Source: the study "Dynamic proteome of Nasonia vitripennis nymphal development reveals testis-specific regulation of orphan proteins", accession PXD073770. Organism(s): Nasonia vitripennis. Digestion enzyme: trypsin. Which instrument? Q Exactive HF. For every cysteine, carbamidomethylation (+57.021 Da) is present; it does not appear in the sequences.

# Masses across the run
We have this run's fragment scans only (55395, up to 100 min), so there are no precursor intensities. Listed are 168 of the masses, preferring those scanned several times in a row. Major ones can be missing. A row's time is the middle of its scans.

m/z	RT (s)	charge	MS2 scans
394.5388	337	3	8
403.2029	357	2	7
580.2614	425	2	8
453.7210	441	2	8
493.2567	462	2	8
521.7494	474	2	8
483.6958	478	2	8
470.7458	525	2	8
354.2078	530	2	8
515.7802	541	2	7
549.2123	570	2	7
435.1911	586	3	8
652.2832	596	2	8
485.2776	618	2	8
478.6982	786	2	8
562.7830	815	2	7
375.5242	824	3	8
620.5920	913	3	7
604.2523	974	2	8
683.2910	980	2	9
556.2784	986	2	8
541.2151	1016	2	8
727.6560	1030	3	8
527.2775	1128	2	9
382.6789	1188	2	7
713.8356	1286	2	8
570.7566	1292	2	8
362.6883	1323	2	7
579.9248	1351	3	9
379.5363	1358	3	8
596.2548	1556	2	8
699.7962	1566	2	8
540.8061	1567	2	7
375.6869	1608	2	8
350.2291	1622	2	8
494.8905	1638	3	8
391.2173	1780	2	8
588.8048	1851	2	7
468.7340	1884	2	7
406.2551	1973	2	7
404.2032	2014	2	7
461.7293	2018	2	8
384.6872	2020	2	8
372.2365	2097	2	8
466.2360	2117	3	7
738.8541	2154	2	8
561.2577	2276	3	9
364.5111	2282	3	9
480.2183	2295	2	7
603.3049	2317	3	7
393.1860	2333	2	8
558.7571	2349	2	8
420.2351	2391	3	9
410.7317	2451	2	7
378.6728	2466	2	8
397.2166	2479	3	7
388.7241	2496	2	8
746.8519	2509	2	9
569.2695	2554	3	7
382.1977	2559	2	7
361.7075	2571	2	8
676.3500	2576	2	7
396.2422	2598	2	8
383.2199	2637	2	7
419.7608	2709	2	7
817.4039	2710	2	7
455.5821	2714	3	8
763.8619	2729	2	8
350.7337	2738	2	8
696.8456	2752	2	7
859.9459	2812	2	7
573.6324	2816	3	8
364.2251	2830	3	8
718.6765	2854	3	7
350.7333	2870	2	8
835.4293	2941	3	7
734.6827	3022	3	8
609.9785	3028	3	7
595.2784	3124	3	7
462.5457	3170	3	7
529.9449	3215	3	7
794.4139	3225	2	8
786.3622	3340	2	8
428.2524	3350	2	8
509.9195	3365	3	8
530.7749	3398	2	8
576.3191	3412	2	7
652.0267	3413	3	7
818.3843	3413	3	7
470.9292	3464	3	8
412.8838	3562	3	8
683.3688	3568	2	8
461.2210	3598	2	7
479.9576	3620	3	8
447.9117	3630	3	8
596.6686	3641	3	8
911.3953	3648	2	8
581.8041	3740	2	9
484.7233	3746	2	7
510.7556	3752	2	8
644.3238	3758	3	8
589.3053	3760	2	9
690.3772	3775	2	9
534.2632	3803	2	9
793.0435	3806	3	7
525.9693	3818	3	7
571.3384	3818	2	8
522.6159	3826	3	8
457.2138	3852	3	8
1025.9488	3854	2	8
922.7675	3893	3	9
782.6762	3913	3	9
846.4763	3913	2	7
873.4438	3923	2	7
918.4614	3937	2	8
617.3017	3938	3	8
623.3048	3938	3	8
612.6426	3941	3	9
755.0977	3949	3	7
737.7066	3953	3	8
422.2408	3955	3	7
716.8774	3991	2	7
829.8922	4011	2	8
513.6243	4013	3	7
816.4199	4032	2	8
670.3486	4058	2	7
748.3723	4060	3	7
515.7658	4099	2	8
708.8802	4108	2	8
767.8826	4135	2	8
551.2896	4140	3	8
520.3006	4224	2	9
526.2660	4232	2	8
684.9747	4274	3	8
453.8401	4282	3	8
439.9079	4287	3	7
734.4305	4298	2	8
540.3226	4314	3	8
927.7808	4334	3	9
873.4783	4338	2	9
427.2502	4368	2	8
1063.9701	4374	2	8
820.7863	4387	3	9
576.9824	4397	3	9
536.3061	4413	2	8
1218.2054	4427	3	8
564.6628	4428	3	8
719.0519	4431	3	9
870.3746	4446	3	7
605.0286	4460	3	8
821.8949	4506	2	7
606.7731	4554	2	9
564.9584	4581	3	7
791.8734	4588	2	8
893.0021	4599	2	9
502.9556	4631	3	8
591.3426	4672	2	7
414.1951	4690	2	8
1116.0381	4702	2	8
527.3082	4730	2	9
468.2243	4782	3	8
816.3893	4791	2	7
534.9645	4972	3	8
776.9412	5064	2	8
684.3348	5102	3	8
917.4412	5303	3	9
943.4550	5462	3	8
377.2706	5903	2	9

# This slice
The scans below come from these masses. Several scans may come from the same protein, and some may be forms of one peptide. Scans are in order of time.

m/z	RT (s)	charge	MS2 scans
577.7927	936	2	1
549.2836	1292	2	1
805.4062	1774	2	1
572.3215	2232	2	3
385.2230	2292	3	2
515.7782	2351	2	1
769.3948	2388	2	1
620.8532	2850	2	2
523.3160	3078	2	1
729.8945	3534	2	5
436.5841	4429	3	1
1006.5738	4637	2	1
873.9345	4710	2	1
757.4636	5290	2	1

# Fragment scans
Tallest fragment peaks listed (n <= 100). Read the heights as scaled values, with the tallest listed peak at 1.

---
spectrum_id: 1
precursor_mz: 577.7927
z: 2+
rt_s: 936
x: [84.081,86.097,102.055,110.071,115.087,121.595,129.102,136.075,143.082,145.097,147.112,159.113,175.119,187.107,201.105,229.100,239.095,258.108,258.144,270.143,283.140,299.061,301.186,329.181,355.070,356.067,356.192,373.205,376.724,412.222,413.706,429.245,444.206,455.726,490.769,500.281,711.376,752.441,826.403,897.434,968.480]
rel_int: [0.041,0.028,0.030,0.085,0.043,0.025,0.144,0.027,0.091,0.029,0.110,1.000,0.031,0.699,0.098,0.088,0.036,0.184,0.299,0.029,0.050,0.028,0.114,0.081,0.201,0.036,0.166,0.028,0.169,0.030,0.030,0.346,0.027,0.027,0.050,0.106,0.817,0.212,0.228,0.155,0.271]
Interpretation: SVAADPNAPNAK, 0.99
From: Talin-1 (A0A7M7H5R8)
Assignments: imm(K-NH3) = 84.081, internal AA-CO = 115.087, y1-H2O+ = 129.102, internal AA = 143.082, y1+ = 147.112, a2+ = 159.113, b2+ = 187.107, internal AAD = 258.108, b3+ = 258.144, internal PNA = 283.140, a4+ = 301.186, b4+ = 329.181, y7++ = 356.192, y4-NH3+ = 412.222, y8++ = 413.706, y4+ = 429.245, b5+ = 444.206, y5+ = 500.281, y7+ = 711.376, y8+ = 826.403, y9+ = 897.434, y10+ = 968.480

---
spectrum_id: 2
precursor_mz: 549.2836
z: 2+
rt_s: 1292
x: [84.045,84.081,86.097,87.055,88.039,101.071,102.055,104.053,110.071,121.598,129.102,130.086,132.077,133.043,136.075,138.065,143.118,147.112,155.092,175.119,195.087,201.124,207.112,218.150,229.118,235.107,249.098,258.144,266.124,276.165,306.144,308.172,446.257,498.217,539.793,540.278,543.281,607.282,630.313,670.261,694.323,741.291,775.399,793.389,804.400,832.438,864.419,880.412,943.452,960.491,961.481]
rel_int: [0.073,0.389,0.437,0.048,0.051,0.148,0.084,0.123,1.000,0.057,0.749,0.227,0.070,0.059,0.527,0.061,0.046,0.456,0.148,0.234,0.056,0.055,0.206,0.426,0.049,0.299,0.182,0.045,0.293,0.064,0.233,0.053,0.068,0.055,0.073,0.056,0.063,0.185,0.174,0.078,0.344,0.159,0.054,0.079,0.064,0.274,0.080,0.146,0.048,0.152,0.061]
Interpretation: HQGLSELDAK, 0.99
From: Talin-1 (A0A7M7H5R8)
Assignments: imm(E-H2O) = 84.045, imm(K-NH3) = 84.081, imm(L/I) = 86.097, imm(D) = 88.039, imm(Q) = 101.071, imm(E) = 102.055, imm(H) = 110.071, y1-H2O+ = 129.102, y1-NH3+ = 130.086, y1+ = 147.112, y2-NH3+ = 201.124, y2+ = 218.150, internal LD = 229.118, b2-NH3+ = 249.098, internal GLS = 258.144, b2+ = 266.124, y4+ = 446.257, precursor-H2O++ = 540.278, y8+ = 832.438, b8+ = 880.412, y9+ = 960.491

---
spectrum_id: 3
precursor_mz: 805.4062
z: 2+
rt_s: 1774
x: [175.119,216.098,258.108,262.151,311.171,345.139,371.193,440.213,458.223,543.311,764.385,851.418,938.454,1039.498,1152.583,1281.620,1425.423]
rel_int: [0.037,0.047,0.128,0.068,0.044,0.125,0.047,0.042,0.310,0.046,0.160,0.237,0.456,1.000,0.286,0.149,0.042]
Interpretation: LSQEITSSSTTNVSR, 0.99
From: Talin-1 (A0A7M7H5R8)
Assignments: y1+ = 175.119, internal SQ = 216.098, internal QE = 258.108, y2+ = 262.151, b3-H2O+ = 311.171, internal SQE = 345.139, internal QEI = 371.193, b4-H2O+ = 440.213, b4+ = 458.223, y7+ = 764.385, y8+ = 851.418, y9+ = 938.454, y10+ = 1039.498, y11+ = 1152.583, y12+ = 1281.620

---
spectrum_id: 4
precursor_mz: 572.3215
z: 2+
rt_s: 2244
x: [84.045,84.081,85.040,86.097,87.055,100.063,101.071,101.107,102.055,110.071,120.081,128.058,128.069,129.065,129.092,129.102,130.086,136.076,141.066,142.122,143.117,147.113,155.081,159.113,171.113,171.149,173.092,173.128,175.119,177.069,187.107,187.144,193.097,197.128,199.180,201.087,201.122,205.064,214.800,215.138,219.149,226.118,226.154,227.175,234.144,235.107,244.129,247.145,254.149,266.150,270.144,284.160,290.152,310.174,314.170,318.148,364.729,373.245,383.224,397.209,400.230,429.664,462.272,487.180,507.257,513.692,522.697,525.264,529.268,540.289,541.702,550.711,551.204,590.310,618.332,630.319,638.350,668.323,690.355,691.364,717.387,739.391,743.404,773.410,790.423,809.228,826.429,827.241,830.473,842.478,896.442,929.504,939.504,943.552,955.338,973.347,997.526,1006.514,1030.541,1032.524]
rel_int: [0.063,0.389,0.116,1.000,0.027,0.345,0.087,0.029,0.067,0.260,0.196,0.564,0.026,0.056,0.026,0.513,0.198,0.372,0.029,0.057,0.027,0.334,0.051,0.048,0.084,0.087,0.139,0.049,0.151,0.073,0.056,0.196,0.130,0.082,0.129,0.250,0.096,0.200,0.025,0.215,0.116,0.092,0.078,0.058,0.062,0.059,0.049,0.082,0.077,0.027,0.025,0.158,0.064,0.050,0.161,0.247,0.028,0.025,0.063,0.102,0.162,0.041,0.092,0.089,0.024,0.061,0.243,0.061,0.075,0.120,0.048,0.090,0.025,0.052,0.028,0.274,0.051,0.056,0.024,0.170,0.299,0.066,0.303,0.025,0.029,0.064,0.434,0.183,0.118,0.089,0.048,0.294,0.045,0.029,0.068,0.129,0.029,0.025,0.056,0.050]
Interpretation: ITSVLTEPQR, 0.99
From: Talin-1 (A0A7M7H5R8)
Assignments: imm(E-H2O) = 84.045, imm(L/I) = 86.097, imm(Q) = 101.071, imm(E) = 102.055, y1+ = 175.119, a2+ = 187.144, b2-H2O+ = 197.128, b2+ = 215.138, b3-H2O+ = 284.160, b4-H2O+ = 383.224, y3+ = 400.230, y4+ = 529.268, y5+ = 630.319, y6+ = 743.404, y7+ = 842.478, y8+ = 929.504
Probable co-eluting peptide: AELIGNSNVVK (2+), giving y1+ = 147.113, b2+ = 201.087, b3+ = 314.170, y7+ = 717.387, y8+ = 830.473, y9+ = 943.552, b10+ = 997.526

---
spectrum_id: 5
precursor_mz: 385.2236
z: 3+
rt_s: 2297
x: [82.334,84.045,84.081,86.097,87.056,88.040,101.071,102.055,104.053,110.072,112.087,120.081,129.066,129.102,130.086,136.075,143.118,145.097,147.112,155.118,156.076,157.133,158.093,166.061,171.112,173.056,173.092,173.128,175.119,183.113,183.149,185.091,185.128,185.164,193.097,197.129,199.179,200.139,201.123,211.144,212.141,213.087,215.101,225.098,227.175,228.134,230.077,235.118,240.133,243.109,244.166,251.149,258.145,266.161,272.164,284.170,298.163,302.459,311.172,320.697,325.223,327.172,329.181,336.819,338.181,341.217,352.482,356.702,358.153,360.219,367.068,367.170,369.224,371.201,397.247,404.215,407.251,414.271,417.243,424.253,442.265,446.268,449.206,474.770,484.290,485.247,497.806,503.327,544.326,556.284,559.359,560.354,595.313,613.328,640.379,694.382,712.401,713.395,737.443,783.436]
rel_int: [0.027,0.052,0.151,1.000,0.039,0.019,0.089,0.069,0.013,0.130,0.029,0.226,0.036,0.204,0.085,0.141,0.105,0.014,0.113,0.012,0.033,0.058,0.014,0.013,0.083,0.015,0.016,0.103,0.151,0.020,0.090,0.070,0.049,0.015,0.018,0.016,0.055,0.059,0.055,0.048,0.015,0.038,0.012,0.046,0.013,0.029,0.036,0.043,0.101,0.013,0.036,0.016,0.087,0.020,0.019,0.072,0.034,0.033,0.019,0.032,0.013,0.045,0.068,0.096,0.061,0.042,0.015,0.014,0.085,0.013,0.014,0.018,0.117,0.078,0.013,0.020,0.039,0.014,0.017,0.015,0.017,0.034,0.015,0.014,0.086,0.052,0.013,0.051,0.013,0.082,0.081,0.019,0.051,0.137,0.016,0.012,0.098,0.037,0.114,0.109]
Interpretation: LGSLAVEISHK, 0.99
From: Talin-1 (A0A7M7H5R8)
Assignments: imm(E-H2O) = 84.045, imm(K-NH3) = 84.081, imm(L/I) = 86.097, imm(E) = 102.055, imm(H) = 110.072, y1-H2O+ = 129.102, y1-NH3+ = 130.086, a2+ = 143.118, y1+ = 147.112, b2+ = 171.112, b3-H2O+ = 240.133, b3+ = 258.145, y2-H2O+ = 266.161, y2+ = 284.170, y5-H2O++ = 298.163, internal GSLA = 329.181, internal ISH = 338.181, y6++ = 356.702, y3+ = 371.201, a5+ = 414.271, b5-H2O+ = 424.253, b5+ = 442.265, y4+ = 484.290, y5-H2O+ = 595.313, y5+ = 613.328, y6-H2O+ = 694.382, y6+ = 712.401, y7+ = 783.436

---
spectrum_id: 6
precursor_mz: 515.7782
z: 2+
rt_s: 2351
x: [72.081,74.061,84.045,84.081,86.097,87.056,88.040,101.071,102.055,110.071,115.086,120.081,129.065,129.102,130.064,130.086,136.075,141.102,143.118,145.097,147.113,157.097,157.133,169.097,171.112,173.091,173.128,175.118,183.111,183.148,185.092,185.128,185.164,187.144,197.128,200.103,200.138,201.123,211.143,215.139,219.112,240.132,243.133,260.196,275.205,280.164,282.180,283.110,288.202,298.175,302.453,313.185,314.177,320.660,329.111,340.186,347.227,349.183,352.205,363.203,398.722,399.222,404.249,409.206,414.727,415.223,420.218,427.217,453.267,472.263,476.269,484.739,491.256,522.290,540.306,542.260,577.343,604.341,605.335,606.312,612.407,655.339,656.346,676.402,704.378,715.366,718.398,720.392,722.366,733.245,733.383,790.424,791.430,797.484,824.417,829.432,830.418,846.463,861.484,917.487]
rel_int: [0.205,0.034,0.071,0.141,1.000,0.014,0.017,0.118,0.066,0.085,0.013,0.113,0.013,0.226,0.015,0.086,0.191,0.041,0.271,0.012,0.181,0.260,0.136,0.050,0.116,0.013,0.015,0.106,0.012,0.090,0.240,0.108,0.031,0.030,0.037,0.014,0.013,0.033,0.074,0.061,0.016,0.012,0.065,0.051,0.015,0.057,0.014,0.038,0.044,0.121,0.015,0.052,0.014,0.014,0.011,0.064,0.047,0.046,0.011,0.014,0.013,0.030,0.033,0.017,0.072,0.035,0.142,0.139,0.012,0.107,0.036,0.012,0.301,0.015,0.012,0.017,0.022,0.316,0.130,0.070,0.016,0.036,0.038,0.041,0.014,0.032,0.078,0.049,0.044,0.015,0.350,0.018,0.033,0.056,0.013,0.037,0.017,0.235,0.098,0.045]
Interpretation: SPLELAASSR, 0.99
From: Talin-1 (A0A7M7H5R8)
Assignments: imm(E-H2O) = 84.045, imm(L/I) = 86.097, imm(E) = 102.055, a2+ = 157.097, internal LA-CO = 157.133, y1+ = 175.118, internal PL-CO = 183.148, b2+ = 185.092, internal LA = 185.128, internal PL = 211.143, internal LE-CO = 215.139, internal LE = 243.133, b3-H2O+ = 280.164, b3+ = 298.175, internal PLE = 340.186, y3+ = 349.183, a4+ = 399.222, b4-H2O+ = 409.206, y8-H2O++ = 414.727, y8-NH3++ = 415.223, y4+ = 420.218, b4+ = 427.217, internal PLEL = 453.267, y9++ = 472.263, y5+ = 491.256, b5-H2O+ = 522.290, b5+ = 540.306, y6+ = 604.341, y7-H2O+ = 715.366, y7+ = 733.383, y8-NH3+ = 829.432, y8+ = 846.463
Probable co-eluting peptide: SPNKDIPALSDGSIK (3+), giving y1+ = 147.113, y2+ = 260.196, y3+ = 347.227, y4+ = 404.249, b5+ = 542.260, y6+ = 606.312, b6+ = 655.339, y8+ = 790.424

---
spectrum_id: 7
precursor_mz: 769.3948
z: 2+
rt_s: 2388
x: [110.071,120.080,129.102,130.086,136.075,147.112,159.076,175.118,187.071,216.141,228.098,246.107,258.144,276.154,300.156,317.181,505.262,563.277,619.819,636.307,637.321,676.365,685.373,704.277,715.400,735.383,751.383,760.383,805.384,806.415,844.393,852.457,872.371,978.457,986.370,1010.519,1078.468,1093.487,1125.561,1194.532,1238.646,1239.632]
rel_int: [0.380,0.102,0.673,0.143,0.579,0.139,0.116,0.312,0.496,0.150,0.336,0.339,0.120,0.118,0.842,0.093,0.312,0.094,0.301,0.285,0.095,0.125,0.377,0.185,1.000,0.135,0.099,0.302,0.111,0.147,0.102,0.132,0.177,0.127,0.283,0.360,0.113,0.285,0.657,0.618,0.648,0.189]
Interpretation: DAILDGTHPITQEK, 0.99
From: Talin-1 (A0A7M7H5R8)
Assignments: imm(H) = 110.071, y1-H2O+ = 129.102, y1-NH3+ = 130.086, y1+ = 147.112, a2+ = 159.076, b2+ = 187.071, y2-H2O+ = 258.144, y2+ = 276.154, b3+ = 300.156, y4+ = 505.262, y10++ = 563.277, y11++ = 619.819, y12++ = 676.365, y6+ = 715.400, precursor-H2O++ = 760.383, b8-H2O+ = 805.384, y7+ = 852.457, y9+ = 1010.519, y10+ = 1125.561, y11+ = 1238.646

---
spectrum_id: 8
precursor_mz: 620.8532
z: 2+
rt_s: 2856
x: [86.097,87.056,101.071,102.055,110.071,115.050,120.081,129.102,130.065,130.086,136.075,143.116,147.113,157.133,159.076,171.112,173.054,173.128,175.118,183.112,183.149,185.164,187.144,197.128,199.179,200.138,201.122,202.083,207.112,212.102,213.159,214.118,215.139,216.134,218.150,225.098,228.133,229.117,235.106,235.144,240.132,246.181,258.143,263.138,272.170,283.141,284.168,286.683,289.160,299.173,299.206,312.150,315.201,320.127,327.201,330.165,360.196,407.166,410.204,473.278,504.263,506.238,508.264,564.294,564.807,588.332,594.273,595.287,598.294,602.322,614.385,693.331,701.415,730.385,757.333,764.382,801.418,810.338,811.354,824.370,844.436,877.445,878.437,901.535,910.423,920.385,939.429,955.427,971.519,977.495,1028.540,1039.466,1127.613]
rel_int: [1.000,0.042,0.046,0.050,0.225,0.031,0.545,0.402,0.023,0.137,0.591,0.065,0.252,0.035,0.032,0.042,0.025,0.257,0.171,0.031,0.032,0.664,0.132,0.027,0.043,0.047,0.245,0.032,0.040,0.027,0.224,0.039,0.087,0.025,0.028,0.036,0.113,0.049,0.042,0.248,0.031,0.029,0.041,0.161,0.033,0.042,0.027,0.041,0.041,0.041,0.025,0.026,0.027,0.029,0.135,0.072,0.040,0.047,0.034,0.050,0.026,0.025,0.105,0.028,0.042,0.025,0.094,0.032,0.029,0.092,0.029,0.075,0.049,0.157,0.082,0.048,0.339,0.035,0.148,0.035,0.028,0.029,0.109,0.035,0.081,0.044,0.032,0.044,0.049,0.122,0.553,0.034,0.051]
Interpretation: IVGGIAQEINAR, 0.99
From: Talin-1 (A0A7M7H5R8)
Assignments: imm(L/I) = 86.097, imm(N) = 87.056, imm(Q) = 101.071, imm(E) = 102.055, y1+ = 175.118, a2+ = 185.164, b2+ = 213.159, internal VGG = 214.118, internal GGI = 228.133, internal INA = 299.173, a4+ = 299.206, b4+ = 327.201, y3+ = 360.196, y4+ = 473.278, y5+ = 602.322, y6+ = 730.385, y7+ = 801.418, y9+ = 971.519, y10+ = 1028.540, y11+ = 1127.613

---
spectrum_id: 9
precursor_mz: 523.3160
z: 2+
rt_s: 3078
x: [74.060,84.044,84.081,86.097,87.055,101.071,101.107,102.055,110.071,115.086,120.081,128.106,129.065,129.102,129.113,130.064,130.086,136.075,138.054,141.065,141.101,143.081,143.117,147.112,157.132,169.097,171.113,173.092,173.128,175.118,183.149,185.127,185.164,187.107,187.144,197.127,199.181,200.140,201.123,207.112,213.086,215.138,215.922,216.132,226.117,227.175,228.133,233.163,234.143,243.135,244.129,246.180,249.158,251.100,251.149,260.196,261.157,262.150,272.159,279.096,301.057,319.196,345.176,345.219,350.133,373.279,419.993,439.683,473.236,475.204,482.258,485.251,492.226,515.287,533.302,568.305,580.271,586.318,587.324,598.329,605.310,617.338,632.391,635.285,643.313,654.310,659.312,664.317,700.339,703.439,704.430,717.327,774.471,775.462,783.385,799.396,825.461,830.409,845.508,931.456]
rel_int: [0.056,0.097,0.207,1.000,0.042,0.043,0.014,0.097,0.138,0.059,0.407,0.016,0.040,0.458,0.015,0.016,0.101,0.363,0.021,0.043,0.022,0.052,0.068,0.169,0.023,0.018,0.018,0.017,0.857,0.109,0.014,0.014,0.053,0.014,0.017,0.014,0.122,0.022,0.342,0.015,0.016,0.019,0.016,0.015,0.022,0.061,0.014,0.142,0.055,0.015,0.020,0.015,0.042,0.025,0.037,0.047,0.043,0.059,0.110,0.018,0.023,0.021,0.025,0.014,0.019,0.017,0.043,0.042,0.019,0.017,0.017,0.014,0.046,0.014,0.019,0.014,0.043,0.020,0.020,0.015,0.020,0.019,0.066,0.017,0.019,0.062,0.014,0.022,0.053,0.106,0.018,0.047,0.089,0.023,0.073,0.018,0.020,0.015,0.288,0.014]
Interpretation: SIAAATSALIK, 0.99
From: Talin-1 (A0A7M7H5R8)
Assignments: imm(T) = 74.060, imm(K-NH3) = 84.081, imm(L/I) = 86.097, imm(K) = 101.107, internal AA-CO = 115.086, y1-H2O+ = 129.102, y1-NH3+ = 130.086, internal AA = 143.081, y1+ = 147.112, internal IA-CO = 157.132, internal AT = 173.092, a2+ = 173.128, internal IA = 185.127, internal LI-CO = 199.181, b2+ = 201.123, internal AAT-H2O = 226.117, internal LI = 227.175, internal AAT = 244.129, y2+ = 260.196, b3+ = 272.159, y3+ = 373.279, b6+ = 515.287, y6+ = 632.391, y7+ = 703.439, y8+ = 774.471, y9+ = 845.508

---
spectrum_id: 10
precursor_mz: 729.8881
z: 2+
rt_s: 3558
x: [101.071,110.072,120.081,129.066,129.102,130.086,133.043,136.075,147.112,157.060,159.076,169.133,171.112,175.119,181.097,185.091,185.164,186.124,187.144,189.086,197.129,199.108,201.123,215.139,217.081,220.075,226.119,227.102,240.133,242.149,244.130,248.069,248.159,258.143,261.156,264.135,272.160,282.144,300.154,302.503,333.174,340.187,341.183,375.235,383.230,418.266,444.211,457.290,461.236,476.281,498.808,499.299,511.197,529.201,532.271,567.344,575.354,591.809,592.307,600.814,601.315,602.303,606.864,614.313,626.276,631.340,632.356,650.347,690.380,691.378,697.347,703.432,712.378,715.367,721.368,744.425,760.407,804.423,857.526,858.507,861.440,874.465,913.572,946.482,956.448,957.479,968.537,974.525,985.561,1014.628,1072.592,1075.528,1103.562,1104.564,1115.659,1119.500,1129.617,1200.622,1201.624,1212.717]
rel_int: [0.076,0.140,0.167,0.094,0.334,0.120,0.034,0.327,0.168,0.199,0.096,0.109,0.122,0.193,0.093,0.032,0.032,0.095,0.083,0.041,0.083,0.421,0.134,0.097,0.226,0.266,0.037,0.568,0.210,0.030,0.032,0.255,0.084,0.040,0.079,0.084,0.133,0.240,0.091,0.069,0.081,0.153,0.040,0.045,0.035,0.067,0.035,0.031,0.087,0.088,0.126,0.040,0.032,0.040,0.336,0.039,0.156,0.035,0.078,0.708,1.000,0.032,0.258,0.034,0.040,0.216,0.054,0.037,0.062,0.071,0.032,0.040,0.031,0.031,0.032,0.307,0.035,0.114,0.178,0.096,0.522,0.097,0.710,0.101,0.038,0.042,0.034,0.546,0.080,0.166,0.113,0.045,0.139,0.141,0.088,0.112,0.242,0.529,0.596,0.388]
Interpretation: ASVPELGNDVTSLR isolated at M+1, 0.99
From: Talin-1 (A0A7M7H5R8)
Assignments: b2+ = 159.076, y1+ = 175.119, b3-H2O+ = 240.133, b3+ = 258.143, internal ELG-H2O = 282.144, internal ELG = 300.154, internal PEL = 340.187, y3+ = 375.235, y4+ = 476.281, y5+ = 575.354, y11-H2O++ = 591.809, y11-NH3++ = 592.307, y11++ = 600.814, y11++ M+1 = 601.315, internal PELGND = 626.276, y12++ = 650.347, y6+ = 690.380, y6+ M+1 = 691.378, y7+ = 804.423, y8+ = 861.440, y9+ = 974.525, y10+ = 1103.562, y10+ M+1 = 1104.564, y11+ = 1200.622, y11+ M+1 = 1201.624

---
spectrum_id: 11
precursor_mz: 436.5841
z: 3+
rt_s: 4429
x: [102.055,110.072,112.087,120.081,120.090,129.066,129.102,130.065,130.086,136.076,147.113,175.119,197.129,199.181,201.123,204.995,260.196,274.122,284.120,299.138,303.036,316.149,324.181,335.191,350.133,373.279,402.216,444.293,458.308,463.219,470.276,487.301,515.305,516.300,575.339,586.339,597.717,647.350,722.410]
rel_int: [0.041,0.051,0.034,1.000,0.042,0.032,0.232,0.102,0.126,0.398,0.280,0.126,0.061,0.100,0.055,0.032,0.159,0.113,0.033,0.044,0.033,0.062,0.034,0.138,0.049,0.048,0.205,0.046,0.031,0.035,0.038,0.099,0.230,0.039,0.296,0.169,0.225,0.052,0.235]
Interpretation: KLCLAFSDLLK, 0.99
From: Talin-1 (A0A7M7H5R8)
Assignments: imm(F) = 120.081, y1-H2O+ = 129.102, y1-NH3+ = 130.086, y1+ = 147.113, y2+ = 260.196, internal LC = 274.122, internal SDL = 316.149, internal FSD = 350.133, y3+ = 373.279, b3+ = 402.216, internal FSDL = 463.219, b4+ = 515.305, y5+ = 575.339, b5+ = 586.339, y6+ = 722.410

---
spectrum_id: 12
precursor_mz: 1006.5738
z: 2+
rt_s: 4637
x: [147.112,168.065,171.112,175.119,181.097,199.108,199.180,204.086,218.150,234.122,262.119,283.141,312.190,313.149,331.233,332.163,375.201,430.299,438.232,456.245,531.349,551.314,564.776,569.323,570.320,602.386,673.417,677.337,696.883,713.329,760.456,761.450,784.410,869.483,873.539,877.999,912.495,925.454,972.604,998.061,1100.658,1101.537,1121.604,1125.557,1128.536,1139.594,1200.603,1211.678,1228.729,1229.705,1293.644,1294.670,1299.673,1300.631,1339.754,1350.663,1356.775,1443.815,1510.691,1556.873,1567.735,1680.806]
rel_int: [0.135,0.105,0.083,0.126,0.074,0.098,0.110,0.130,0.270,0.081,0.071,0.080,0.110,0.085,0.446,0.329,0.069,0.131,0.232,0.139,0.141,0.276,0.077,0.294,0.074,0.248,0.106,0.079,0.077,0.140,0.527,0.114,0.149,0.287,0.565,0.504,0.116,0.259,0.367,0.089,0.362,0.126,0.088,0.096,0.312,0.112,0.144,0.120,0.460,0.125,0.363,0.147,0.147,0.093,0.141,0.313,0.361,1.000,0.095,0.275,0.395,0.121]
Interpretation: LGSPTLSQQQVLSAATVIAK, 0.99
From: Talin-1 (A0A7M7H5R8)
Assignments: y1+ = 147.112, b2+ = 171.112, internal PT-H2O = 181.097, internal PT = 199.108, y2+ = 218.150, internal PTL = 312.190, y3+ = 331.233, y4+ = 430.299, b5-H2O+ = 438.232, b5+ = 456.245, y5+ = 531.349, b6-H2O+ = 551.314, b6+ = 569.323, y6+ = 602.386, y7+ = 673.417, y8+ = 760.456, b8+ = 784.410, y17-NH3++ = 869.483, y9+ = 873.539, y17++ = 877.999, y10+ = 972.604, precursor-NH3++ = 998.061, y11+ = 1100.658, b11-H2O+ = 1121.604, b11+ = 1139.594, y12-NH3+ = 1211.678, y12+ = 1228.729, y13-NH3+ = 1339.754, y13+ = 1356.775, y14+ = 1443.815, y15+ = 1556.873

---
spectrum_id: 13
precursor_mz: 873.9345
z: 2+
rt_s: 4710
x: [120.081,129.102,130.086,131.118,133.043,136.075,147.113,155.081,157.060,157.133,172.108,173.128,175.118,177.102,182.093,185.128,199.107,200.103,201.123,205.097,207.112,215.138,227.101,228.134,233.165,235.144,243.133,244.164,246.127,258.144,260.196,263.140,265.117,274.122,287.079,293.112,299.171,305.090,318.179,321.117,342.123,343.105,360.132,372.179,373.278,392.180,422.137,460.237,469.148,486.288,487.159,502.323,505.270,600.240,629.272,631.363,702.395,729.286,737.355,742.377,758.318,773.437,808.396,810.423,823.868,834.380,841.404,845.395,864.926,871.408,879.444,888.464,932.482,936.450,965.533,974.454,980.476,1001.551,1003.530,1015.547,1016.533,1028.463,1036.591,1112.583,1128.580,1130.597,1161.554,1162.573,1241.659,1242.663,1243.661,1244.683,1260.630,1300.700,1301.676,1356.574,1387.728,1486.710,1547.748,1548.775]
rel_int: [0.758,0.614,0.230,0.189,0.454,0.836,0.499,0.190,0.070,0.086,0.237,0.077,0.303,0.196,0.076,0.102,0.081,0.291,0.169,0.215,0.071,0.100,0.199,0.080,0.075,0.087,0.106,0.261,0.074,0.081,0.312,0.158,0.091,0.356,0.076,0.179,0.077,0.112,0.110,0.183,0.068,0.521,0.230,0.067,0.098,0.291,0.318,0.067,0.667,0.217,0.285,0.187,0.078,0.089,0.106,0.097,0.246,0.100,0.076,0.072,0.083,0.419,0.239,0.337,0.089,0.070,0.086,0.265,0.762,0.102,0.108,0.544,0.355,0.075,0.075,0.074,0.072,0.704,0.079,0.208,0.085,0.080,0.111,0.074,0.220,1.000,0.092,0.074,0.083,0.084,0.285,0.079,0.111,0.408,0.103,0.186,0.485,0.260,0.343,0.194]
Interpretation: QACSGLELDAAEELIK, 0.99
From: Talin-1 (A0A7M7H5R8)
Assignments: y1-H2O+ = 129.102, y1-NH3+ = 130.086, imm(C(cam)) = 133.043, y1+ = 147.113, a2+ = 172.108, b2-H2O+ = 182.093, b2+ = 200.103, internal LE-CO = 215.138, internal LE = 243.133, internal SGL = 258.144, y2+ = 260.196, internal CSG-H2O = 287.079, internal CSG = 305.090, b3-H2O+ = 342.123, b3-NH3+ = 343.105, b3+ = 360.132, y3+ = 373.278, b5-NH3+ = 487.159, y4+ = 502.323, b6-NH3+ = 600.240, y5+ = 631.363, y6+ = 702.395, b7-NH3+ = 729.286, y7+ = 773.437, precursor-H2O++ = 864.926, y8+ = 888.464, y9+ = 1001.551, y10-H2O+ = 1112.583, y10+ = 1130.597, y11+ = 1243.661, y12+ = 1300.700, b13-H2O+ = 1356.574, y13+ = 1387.728, y14+ = 1547.748

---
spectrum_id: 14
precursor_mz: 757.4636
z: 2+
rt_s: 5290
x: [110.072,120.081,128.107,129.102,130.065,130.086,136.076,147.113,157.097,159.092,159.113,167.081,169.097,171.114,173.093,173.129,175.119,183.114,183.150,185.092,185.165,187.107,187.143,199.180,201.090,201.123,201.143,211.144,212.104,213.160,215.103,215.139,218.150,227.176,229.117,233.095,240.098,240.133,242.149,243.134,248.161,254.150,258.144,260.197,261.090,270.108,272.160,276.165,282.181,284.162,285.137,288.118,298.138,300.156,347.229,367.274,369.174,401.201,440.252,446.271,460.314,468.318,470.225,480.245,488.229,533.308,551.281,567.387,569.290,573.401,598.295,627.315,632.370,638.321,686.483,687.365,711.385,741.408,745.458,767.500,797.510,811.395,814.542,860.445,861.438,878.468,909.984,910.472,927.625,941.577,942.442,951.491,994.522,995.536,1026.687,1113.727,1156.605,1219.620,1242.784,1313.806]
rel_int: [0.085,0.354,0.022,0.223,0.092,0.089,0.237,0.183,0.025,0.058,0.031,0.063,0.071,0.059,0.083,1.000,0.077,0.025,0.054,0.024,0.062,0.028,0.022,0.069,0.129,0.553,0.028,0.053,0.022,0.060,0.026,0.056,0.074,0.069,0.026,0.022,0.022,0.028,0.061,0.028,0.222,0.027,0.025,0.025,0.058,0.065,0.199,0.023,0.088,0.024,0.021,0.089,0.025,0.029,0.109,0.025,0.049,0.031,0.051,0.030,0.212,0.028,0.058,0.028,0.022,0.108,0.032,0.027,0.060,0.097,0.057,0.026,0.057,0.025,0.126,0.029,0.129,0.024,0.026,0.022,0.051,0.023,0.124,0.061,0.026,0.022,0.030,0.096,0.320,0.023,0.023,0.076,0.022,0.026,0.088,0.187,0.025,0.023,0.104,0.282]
Interpretation: TVAESVLQLILVTK, 0.99
From: Talin-1 (A0A7M7H5R8)
Assignments: y1-H2O+ = 129.102, y1-NH3+ = 130.086, y1+ = 147.113, internal SV-CO = 159.113, internal SV-H2O = 169.097, internal VA = 171.114, a2+ = 173.129, b2-H2O+ = 183.114, internal VL-CO = 185.165, internal SV = 187.107, internal LI-CO = 199.180, b2+ = 201.123, internal VL = 213.160, internal LI = 227.176, internal LQ = 242.149, y2+ = 248.161, b3-H2O+ = 254.150, internal AES-H2O = 270.108, b3+ = 272.160, internal AES = 288.118, internal VAE = 300.156, y3+ = 347.229, b4+ = 401.201, y4+ = 460.314, internal LQLI = 468.318, b5-H2O+ = 470.225, b6-H2O+ = 569.290, y5+ = 573.401, y6+ = 686.483, y7-NH3+ = 797.510, y7+ = 814.542, y8+ = 927.625, y9+ = 1026.687, y10+ = 1113.727, y12+ = 1313.806

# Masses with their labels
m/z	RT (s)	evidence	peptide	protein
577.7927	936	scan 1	SVAADPNAPNAK	Talin-1 (A0A7M7H5R8)
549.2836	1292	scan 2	HQGLSELDAK	Talin-1 (A0A7M7H5R8)
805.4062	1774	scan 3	LSQEITSSSTTNVSR	Talin-1 (A0A7M7H5R8)
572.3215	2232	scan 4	ITSVLTEPQR	Talin-1 (A0A7M7H5R8)
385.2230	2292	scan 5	LGSLAVEISHK	Talin-1 (A0A7M7H5R8)
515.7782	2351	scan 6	SPLELAASSR	Talin-1 (A0A7M7H5R8)
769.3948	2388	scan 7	DAILDGTHPITQEK	Talin-1 (A0A7M7H5R8)
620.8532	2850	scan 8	IVGGIAQEINAR	Talin-1 (A0A7M7H5R8)
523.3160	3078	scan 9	SIAAATSALIK	Talin-1 (A0A7M7H5R8)
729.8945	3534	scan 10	ASVPELGNDVTSLR isolated at M+1	Talin-1 (A0A7M7H5R8)
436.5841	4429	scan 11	KLCLAFSDLLK	Talin-1 (A0A7M7H5R8)
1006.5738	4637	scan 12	LGSPTLSQQQVLSAATVIAK	Talin-1 (A0A7M7H5R8)
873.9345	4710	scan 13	QACSGLELDAAEELIK	Talin-1 (A0A7M7H5R8)
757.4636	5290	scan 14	TVAESVLQLILVTK	Talin-1 (A0A7M7H5R8)

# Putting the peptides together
- Scans 1, 2, 3, 4, 5, 6, 7, 8, 9, 10, 11, 12, 13 and 14: 14 peptides of Talin-1 (A0A7M7H5R8). These scans cover residues 231-244, 297-306, 507-516, 540-553, 636-646, 1066-1081, 1285-1294, 1342-1353, 1502-1521, 1788-1801, 1889-1914, 2373-2383 and 2514-2525 of its 2825 residues.